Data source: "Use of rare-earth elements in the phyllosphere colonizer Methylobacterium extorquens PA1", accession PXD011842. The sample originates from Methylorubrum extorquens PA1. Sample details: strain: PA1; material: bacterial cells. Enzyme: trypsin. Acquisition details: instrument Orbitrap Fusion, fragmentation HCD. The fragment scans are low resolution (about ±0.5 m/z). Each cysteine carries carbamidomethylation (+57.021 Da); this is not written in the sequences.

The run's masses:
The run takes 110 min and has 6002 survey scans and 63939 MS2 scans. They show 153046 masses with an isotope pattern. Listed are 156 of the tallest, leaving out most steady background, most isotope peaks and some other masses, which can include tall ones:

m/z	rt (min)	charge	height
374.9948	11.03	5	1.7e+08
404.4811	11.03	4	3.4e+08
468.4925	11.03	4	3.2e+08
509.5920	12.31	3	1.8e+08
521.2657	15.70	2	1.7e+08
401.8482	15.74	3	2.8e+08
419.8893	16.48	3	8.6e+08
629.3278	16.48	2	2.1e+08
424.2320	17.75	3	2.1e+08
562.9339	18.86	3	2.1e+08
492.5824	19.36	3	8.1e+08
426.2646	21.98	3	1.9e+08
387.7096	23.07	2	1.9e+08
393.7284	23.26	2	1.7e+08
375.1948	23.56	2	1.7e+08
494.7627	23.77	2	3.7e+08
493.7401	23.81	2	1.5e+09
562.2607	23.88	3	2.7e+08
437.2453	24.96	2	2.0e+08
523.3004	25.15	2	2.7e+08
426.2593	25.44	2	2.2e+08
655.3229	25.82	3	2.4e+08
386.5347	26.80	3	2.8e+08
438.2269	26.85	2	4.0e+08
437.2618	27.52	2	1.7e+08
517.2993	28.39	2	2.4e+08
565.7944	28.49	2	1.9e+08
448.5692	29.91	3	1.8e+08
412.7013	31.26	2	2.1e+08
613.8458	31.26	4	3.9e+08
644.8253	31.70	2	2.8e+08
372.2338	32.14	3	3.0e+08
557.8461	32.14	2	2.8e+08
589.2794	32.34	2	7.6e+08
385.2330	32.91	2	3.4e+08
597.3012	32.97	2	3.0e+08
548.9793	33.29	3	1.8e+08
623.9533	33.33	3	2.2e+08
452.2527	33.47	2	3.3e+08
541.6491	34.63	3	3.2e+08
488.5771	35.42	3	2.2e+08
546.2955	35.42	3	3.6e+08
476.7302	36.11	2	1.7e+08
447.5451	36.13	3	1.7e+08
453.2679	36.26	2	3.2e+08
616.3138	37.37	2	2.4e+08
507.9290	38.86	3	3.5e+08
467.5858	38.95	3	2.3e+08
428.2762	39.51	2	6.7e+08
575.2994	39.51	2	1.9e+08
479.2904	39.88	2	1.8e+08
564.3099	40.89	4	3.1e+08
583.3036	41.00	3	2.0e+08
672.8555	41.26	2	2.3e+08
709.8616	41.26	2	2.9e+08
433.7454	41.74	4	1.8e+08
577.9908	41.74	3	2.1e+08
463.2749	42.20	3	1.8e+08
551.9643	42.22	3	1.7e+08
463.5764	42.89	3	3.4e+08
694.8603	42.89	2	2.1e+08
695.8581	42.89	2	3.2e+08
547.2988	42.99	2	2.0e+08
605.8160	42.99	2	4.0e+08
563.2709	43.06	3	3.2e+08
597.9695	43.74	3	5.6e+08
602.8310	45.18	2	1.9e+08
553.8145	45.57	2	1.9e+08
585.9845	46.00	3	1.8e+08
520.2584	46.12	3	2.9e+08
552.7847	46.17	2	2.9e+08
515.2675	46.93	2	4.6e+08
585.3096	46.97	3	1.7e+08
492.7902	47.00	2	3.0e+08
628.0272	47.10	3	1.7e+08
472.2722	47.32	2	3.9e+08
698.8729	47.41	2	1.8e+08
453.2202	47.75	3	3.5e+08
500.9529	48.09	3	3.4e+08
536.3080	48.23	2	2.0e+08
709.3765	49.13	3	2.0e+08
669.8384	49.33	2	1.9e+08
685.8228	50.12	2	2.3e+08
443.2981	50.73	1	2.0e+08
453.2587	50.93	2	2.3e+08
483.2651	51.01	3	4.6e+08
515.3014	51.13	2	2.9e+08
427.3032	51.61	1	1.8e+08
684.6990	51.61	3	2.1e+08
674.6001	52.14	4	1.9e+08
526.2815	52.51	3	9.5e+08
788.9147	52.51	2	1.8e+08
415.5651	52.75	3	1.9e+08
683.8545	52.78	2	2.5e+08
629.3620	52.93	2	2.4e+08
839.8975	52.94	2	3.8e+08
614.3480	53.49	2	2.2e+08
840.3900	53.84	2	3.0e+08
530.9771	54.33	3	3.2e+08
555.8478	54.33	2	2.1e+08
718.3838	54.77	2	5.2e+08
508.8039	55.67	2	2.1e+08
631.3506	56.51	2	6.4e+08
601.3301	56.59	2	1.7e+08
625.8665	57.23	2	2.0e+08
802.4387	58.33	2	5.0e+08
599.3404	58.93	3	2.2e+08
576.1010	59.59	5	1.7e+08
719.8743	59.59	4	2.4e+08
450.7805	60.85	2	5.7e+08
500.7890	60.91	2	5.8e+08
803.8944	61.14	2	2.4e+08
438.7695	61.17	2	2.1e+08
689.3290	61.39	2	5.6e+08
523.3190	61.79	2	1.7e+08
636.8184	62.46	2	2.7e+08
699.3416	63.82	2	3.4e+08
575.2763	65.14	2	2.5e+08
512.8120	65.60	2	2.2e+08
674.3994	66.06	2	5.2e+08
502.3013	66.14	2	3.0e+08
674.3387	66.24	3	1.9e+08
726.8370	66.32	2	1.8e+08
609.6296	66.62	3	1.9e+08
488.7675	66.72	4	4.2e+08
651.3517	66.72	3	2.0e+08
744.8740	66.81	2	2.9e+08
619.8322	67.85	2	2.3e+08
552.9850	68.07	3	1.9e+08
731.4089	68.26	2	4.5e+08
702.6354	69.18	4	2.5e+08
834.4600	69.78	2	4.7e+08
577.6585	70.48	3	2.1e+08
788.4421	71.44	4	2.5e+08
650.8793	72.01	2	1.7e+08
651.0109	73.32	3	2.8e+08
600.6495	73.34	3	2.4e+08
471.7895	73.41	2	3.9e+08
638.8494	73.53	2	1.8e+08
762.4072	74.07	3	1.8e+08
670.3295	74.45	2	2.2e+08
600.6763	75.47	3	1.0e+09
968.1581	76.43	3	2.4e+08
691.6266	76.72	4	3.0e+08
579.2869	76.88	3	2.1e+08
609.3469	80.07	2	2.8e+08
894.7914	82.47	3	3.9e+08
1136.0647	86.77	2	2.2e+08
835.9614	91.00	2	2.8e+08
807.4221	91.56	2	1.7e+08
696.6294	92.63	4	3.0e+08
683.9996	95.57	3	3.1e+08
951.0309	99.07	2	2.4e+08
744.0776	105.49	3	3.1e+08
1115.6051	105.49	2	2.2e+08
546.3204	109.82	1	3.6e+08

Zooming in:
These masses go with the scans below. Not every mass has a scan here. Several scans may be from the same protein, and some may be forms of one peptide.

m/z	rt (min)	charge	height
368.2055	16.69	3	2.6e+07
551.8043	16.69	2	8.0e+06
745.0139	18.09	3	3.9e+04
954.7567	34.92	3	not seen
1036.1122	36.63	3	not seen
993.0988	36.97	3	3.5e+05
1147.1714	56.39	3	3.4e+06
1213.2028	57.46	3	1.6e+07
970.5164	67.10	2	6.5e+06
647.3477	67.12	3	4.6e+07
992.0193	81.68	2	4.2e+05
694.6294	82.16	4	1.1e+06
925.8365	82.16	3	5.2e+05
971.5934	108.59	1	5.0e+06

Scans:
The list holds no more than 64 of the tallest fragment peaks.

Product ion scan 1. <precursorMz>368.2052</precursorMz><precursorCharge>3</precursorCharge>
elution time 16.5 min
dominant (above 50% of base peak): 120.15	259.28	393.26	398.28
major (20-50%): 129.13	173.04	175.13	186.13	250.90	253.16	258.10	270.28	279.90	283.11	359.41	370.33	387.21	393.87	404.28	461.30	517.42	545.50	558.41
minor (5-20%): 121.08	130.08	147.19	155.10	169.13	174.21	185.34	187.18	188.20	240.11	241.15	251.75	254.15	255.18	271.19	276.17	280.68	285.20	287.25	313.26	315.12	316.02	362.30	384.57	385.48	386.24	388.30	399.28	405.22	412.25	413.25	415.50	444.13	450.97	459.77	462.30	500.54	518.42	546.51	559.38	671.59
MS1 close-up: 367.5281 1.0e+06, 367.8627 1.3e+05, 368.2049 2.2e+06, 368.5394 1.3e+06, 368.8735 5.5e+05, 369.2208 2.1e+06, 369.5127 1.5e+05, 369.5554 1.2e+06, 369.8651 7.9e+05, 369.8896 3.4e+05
Explained peaks: 147.19 is y1, 276.17 is y2, 404.28 is y3, 461.30 is y4, 558.41 is y5, 279.90 is y5++, 270.28 is b2, 398.28 is b3, 129.13 is y1-H2O, 386.24 is y3-H2O, 387.21 is y3-NH3, 370.33 is a3, 362.30 is p-H2O+++, 120.15 is immonium F, 388.30 is y3-NH3 isotope, 399.28 is b3 isotope, 405.22 is y3 isotope, 462.30 is y4 isotope, 559.38 is y5 isotope
Candidate: IRQFPGQEK
How sure: 99%

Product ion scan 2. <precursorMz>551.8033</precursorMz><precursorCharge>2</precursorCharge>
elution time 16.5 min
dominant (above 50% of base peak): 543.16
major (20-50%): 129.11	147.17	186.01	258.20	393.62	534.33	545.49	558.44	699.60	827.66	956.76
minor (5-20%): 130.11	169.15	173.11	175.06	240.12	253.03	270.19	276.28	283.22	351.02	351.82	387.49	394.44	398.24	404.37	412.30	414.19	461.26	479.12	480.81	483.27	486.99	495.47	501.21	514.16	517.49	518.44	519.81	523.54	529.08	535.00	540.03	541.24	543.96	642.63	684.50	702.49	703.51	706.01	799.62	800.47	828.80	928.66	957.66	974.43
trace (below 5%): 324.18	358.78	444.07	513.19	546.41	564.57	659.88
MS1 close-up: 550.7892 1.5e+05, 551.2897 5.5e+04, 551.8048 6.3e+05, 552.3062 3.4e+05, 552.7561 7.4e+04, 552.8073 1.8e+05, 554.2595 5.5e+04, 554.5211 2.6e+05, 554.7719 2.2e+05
The same neutral mass as scan 1, in a different charge state and at about the same time. The peaks in common include that scan's b2, b3, y1, y2, y3, y4 and y5.
Explained peaks: 147.17 is y1, 276.28 is y2, 404.37 is y3, 461.26 is y4, 558.44 is y5, 495.47 is y8++, 270.19 is b2, 398.24 is b3, 545.49 is b4, 642.63 is b5, 699.60 is b6, 827.66 is b7, 956.76 is b8, 479.12 is b8++, 129.11 is y1-H2O, 258.20 is y2-H2O, 517.49 is a4, 799.62 is a7, 928.66 is a8, 543.16 is p-H2O++, 546.41 is b4 isotope, 828.80 is b7 isotope, 957.66 is b8 isotope
Candidate: IRQFPGQEK
How sure: 99%

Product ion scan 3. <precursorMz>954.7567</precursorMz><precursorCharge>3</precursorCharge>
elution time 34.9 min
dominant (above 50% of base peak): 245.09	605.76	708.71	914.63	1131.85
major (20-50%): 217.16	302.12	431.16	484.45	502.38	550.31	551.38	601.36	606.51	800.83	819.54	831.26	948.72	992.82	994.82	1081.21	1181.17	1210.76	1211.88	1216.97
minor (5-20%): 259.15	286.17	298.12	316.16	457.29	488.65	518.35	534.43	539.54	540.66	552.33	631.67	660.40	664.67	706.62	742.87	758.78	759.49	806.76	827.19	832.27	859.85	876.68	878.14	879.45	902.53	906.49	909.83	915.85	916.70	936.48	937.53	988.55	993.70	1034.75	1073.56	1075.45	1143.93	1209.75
Explained peaks: 902.53 is y18++, 988.55 is y20++, 1081.21 is y23++, 1131.85 is y24++, 1181.17 is y25++, 1216.97 is y26++, 245.09 is b2, 316.16 is b3, 431.16 is b4, 502.38 is b5, 601.36 is b6, 759.49 is b8, 298.12 is b3-H2O, 217.16 is a2, 916.70 is b19++ or y29+++, 948.72 is p-H2O+++
Candidate: DEADAVTGGAATDEKPSESNNEAAADKAAG
How sure: 90%

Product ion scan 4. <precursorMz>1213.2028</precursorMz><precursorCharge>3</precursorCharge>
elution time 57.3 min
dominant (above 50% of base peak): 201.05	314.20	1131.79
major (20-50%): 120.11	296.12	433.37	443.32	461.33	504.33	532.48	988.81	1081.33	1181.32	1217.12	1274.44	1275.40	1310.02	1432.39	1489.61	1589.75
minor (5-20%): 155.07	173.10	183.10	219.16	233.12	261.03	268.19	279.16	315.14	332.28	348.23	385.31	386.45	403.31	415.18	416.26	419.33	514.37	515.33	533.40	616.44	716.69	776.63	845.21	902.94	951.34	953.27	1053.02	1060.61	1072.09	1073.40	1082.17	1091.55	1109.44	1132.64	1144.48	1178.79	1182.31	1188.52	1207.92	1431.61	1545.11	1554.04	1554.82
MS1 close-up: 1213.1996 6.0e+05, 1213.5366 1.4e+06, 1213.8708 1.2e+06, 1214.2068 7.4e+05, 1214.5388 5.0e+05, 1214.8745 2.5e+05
Relative to scan 3, this peptide measures about 775.34 Da heavier. Shared peaks include that scan's y20++, y23++, y24++ and y25++. Shifted by that mass: that scan's b3 to 1091.55 (b10 here).
Explained peaks: 716.69 is y15++, 845.21 is y17++, 953.27 is y19++, 988.81 is y20++, 1081.33 is y23++, 1131.79 is y24++, 1181.32 is y25++, 1274.44 is y27++, 1310.02 is y28++, 1489.61 is y31++, 201.05 is b2, 314.20 is b3, 1091.55 is b10, 1072.09 is y23-H2O++, 183.10 is b2-H2O, 296.12 is b3-H2O, 1073.40 is b10-H2O, 173.10 is a2, 433.37 is a4, 504.33 is a5, 443.32 is b4-H2O or y5-H2O, 461.33 is y5 or b4, 514.37 is b5-H2O or y6-H2O, 532.48 is y6 or b5, 1188.52 is b11-H2O or b36+++, 1431.61 is y15 or y30++, 1554.04 is y32++ or b31++, 120.11 is immonium F
Candidate: EALFAEDDEADAVTGGAATDEKPSESNNEAAADKAAG
How sure: 90%

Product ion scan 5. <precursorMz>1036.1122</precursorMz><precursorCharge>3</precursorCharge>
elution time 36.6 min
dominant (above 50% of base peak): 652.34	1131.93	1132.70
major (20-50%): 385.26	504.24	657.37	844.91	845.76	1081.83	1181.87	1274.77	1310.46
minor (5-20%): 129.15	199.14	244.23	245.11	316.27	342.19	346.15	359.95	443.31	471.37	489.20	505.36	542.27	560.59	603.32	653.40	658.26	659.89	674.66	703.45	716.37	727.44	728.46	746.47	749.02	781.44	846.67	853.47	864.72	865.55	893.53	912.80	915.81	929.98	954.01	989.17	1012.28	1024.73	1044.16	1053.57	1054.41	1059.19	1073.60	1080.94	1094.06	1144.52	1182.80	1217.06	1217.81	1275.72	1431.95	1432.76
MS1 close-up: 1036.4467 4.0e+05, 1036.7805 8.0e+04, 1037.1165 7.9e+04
Compared with scan 3, this peptide measures about 244.07 Da heavier. Shared peaks include scan 3's y24++. Shifted by that mass: that scan's b2 to 489.20 (b4 here), b5 to 746.47 (b7 here).
Explained peaks: 346.15 is y4, 603.32 is y7, 674.66 is y8, 844.91 is y17++, 1131.93 is y24++, 489.20 is b4, 746.47 is b7, 652.34 is b14++, 129.15 is y2-H2O, 443.31 is y5-H2O, 342.19 is b3-H2O, 471.37 is b4-H2O, 542.27 is b5-H2O, 728.46 is b7-H2O, 657.37 is b6-H2O or y8-NH3, 1217.06 is y26++ or b24++, 1431.95 is y15 or y30++
Candidate: EDDEADAVTGGAATDEKPSESNNEAAADKAAG
How sure: 90%

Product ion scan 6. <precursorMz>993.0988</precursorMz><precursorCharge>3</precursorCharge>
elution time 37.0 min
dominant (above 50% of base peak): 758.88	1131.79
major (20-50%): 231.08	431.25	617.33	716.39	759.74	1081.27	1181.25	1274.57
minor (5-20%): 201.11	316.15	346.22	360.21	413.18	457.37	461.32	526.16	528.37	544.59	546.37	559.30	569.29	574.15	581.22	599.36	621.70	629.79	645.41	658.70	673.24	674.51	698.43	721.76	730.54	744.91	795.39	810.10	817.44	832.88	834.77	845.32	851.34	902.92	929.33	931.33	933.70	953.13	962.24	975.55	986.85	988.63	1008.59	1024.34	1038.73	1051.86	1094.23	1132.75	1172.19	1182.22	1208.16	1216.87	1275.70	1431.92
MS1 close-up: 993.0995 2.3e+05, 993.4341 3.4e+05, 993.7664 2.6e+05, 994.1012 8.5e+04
Against scan 3, this peptide measures about 115.03 Da heavier. The peaks in common include scan 3's y20++, y23++, y24++, y25++ and y26++. Moved by the same mass: scan 3's b2 to 360.21 (b3 here), b3 to 431.25 (b4 here), b4 to 546.37 (b5 here), b5 to 617.33 (b6 here).
Explained peaks: 346.22 is y4, 461.32 is y5, 674.51 is y8, 845.32 is y17++, 953.13 is y19++, 988.63 is y20++, 1024.34 is y21++, 1081.27 is y23++, 1131.79 is y24++, 1181.25 is y25++, 1216.87 is y26++, 1274.57 is y27++, 231.08 is b2, 360.21 is b3, 431.25 is b4, 546.37 is b5, 617.33 is b6, 817.44 is b8, 931.33 is b10, 645.41 is b14++, 1172.19 is y25-H2O++, 413.18 is b4-H2O, 599.36 is b6-H2O, 698.43 is b7-H2O, 716.39 is b7 or y15++
Candidate: DDEADAVTGGAATDEKPSESNNEAAADKAAG
How sure: 99%

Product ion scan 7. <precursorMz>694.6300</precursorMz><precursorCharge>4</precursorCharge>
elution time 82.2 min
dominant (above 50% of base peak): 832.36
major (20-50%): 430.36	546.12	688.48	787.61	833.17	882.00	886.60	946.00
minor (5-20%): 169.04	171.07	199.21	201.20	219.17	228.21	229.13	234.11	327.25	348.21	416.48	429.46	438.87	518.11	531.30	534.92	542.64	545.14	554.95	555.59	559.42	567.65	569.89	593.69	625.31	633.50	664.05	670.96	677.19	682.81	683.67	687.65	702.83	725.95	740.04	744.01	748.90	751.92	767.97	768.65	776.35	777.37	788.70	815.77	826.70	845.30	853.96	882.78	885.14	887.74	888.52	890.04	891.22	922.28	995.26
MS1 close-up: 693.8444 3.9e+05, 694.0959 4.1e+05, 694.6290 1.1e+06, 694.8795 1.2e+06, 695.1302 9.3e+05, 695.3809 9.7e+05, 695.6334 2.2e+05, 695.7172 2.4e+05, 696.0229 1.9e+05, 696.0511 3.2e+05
Explained peaks: 430.36 is y4, 559.42 is y5, 688.48 is y6, 787.61 is y7, 886.60 is y8, 429.46 is b4, 633.50 is b11++, 767.97 is b14++, 946.00 is b17++, 995.26 is b18++, 832.36 is b15++ or y22+++, 788.70 is y7 isotope, 887.74 is y8 isotope
Candidate: APLFEEKVVDHVLGQVQVVEEPVSK
How sure: 99%

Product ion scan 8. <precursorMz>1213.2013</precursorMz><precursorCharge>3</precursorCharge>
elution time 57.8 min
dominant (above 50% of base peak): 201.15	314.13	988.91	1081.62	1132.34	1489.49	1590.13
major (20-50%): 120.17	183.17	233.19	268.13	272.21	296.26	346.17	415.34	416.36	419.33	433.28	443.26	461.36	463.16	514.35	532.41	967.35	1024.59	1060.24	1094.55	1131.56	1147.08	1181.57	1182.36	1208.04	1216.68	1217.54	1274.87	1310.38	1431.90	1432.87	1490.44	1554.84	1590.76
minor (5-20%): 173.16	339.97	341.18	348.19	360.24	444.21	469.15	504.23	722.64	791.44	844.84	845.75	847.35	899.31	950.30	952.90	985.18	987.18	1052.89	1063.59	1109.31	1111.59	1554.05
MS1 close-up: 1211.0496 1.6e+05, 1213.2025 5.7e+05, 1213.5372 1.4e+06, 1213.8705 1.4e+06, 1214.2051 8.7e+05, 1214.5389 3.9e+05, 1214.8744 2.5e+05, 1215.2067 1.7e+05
The same precursor as scan 4 and at about the same time. The peaks in common include scan 4's b2, y19++, y20++, y24++ and y31++.
Explained peaks: 346.17 is y4, 952.90 is y19++, 988.91 is y20++, 1052.89 is y22++, 1131.56 is y24++, 1216.68 is y26++, 1431.90 is y30++, 1489.49 is y31++, 1060.24 is y33+++, 1109.31 is y34+++, 201.15 is b2, 183.17 is b2-H2O, 296.26 is b3-H2O, 173.16 is a2, 1063.59 is a10, 461.36 is y5 or b4, 514.35 is b5-H2O or y6-H2O, 532.41 is y6 or b5, 1554.05 is y32++ or b31++, 120.17 is immonium F
Candidate: EALFAEDDEADAVTGGAATDEKPSESNNEAAADKAAG
How sure: 90%

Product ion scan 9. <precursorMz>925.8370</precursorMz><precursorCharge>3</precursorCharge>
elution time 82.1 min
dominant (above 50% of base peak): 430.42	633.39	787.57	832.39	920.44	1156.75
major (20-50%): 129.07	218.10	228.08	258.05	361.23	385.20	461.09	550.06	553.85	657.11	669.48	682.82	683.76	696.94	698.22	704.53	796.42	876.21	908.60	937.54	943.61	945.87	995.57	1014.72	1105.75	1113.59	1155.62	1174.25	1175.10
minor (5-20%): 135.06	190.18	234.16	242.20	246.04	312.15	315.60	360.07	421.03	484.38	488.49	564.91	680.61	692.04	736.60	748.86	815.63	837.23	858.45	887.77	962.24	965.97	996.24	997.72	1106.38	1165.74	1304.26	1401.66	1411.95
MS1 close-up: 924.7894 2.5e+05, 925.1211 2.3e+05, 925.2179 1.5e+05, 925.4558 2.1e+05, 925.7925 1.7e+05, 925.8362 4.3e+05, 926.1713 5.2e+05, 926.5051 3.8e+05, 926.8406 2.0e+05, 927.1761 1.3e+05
Same neutral mass as scan 7, in a different charge state and at about the same time. Recurring here: that scan's b11++, b17++, y4 and y7.
Explained peaks: 234.16 is y2, 430.42 is y4, 787.57 is y7, 1014.72 is y9, 1113.59 is y10, 1411.95 is y13, 550.06 is y15+++, 1304.26 is y23++, 815.63 is b7, 564.91 is b10++, 633.39 is b11++, 682.82 is b12++, 945.87 is b17++, 997.72 is y9-NH3, 669.48 is b6-H2O, 832.39 is b15++ or y22+++
Candidate: APLFEEKVVDHVLGQVQVVEEPVSK
How sure: 99%

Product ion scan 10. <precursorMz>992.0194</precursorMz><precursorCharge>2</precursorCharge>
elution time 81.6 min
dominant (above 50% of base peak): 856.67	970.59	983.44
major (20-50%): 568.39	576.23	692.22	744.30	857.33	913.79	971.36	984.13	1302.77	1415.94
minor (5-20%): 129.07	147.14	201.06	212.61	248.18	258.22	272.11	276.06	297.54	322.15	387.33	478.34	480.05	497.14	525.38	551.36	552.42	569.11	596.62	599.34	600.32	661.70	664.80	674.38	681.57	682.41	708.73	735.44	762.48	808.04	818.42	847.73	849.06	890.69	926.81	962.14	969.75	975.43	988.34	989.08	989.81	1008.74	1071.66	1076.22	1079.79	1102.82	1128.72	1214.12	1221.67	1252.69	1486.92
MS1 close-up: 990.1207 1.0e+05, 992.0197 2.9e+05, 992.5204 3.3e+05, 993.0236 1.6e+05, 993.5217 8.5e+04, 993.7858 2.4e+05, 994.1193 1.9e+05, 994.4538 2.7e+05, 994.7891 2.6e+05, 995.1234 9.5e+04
Explained peaks: 147.14 is y1, 276.06 is y2, 552.42 is y4, 762.48 is y6, 989.81 is y8, 1102.82 is y9, 1302.77 is y11, 1415.94 is y12, 708.73 is y12++, 1486.92 is y13, 744.30 is y13++, 808.04 is y14++, 856.67 is y15++, 913.79 is y16++, 272.11 is b2, 497.14 is b4, 568.39 is b5, 681.57 is b6, 1221.67 is b11, 258.22 is y2-H2O, 387.33 is y3-H2O, 551.36 is b5-NH3, 735.44 is b7-NH3, 983.44 is p-H2O++
Candidate: (carb)-NNPQALAELRAPLFEEK
How sure: 80%
Alternative assignments: other (20%)

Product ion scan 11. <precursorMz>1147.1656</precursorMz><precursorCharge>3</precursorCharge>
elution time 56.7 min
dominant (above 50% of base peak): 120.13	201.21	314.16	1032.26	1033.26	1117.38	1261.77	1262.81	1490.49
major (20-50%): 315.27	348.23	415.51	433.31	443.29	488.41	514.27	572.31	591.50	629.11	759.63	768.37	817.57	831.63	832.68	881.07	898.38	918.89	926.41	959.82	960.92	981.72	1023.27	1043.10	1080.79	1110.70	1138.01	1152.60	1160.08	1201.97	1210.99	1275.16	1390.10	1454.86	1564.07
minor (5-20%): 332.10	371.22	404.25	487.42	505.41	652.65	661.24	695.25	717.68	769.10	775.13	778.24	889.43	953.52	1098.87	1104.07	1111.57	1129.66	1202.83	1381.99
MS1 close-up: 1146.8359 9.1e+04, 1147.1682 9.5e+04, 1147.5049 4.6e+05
Explained peaks: 404.25 is y4, 889.43 is y17++, 953.52 is y19++, 1032.26 is y21++, 1117.38 is y23++, 1210.99 is y25++, 1275.16 is y26++, 1390.10 is y28++, 1454.86 is y29++, 1564.07 is y31++, 1043.10 is y31+++, 1080.79 is y32+++, 201.21 is b2, 314.16 is b3, 661.24 is b6, 831.63 is b17++, 1104.07 is b22++, 1152.60 is b23++, 443.29 is b4-H2O, 514.27 is b5-H2O, 433.31 is a4, 1490.49 is y14 or y30++, 120.13 is immonium F
Candidate: EALFAEDDEADAVTGGAATDEKPSESNN(deam)EAAADK
How sure: 40%
Alternative assignments: EALFAEDDEADAVTGGAATDEKPSESN(deam)NEAAADK (25%); other (35%)

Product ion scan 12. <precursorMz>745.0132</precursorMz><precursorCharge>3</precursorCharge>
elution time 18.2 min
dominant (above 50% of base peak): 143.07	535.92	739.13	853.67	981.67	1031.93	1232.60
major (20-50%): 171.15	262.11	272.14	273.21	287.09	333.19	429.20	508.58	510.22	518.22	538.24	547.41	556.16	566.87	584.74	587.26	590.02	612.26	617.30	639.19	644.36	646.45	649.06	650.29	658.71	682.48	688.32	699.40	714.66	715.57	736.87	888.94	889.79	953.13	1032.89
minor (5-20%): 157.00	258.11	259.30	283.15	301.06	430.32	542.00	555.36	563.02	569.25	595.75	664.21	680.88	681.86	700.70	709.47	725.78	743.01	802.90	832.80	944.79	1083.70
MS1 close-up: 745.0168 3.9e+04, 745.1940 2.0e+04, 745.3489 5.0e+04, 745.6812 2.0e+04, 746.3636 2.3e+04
Explained peaks: 262.11 is y2, 333.19 is y3, 1232.60 is y12, 680.88 is y13++, 802.90 is y15++, 535.92 is y15+++, 853.67 is y16++, 888.94 is y17++, 953.13 is y19++, 981.67 is y20++, 1031.93 is y21++, 171.15 is b2, 272.14 is b3, 510.22 is b7-H2O, 143.07 is a2, 739.13 is p-H2O+++
Candidate: AVTGGAATDEKPSESNNEAAADK
How sure: 99%

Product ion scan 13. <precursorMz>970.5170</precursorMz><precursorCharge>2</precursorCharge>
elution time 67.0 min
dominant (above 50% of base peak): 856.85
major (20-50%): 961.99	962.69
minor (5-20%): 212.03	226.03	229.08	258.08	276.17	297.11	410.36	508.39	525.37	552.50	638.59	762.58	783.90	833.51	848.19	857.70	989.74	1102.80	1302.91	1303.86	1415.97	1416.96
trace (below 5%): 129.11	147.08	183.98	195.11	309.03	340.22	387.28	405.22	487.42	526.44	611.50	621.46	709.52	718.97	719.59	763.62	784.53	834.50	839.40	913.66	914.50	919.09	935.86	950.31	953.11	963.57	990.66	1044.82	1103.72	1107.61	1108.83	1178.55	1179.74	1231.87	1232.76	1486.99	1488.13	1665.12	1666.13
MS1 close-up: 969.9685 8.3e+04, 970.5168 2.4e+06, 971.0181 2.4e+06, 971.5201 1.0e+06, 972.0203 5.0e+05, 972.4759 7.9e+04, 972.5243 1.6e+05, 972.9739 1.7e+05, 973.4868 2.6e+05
Explained peaks: 276.17 is y2, 405.22 is y3, 552.50 is y4, 762.58 is y6, 833.51 is y7, 989.74 is y8, 1102.80 is y9, 1231.87 is y10, 1302.91 is y11, 1415.97 is y12, 1486.99 is y13, 856.85 is y15++, 913.66 is y16++, 229.08 is b2, 525.37 is b5, 709.52 is b7, 1107.61 is b10, 1665.12 is b15, 387.28 is y3-H2O, 508.39 is b5-NH3, 621.46 is b6-NH3, 961.99 is p-H2O++, 526.44 is b5 isotope, 763.62 is y6 isotope, 834.50 is y7 isotope, 990.66 is y8 isotope, 1103.72 is y9 isotope, 1232.76 is y10 isotope, 1303.86 is y11 isotope, 1416.96 is y12 isotope
Candidate: NNPQALAELRAPLFEEK
How sure: 99%

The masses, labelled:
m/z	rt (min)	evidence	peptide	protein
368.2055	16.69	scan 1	IRQFPGQEK	tig
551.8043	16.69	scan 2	IRQFPGQEK	tig
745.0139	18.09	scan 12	AVTGGAATDEKPSESNNEAAADK	tig
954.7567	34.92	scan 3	DEADAVTGGAATDEKPSESNNEAAADKAAG	tig
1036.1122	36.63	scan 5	EDDEADAVTGGAATDEKPSESNNEAAADKAAG	tig
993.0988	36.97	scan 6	DDEADAVTGGAATDEKPSESNNEAAADKAAG	tig
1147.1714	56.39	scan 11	EALFAEDDEADAVTGGAATDEKPSESNN(deam)EAAADK (only a guess)	tig, if the peptide is right
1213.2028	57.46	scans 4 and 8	EALFAEDDEADAVTGGAATDEKPSESNNEAAADKAAG	tig
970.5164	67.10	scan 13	NNPQALAELRAPLFEEK	tig
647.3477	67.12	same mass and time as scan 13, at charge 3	NNPQALAELRAPLFEEK	tig
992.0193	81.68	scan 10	(carb)-NNPQALAELRAPLFEEK (uncertain)	tig, if the peptide is right
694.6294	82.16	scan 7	APLFEEKVVDHVLGQVQVVEEPVSK	tig
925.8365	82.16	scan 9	APLFEEKVVDHVLGQVQVVEEPVSK	tig
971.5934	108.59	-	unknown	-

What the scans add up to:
- Scans 1, 2, 3, 4, 5, 6, 7, 8, 9, 12 and 13: 8 peptides of Trigger factor (tig, A9W5F4, Methylorubrum extorquens). These scans cover residues 391-399 and 407-478 of its 478 residues. Scans 10 and 11 may belong here too.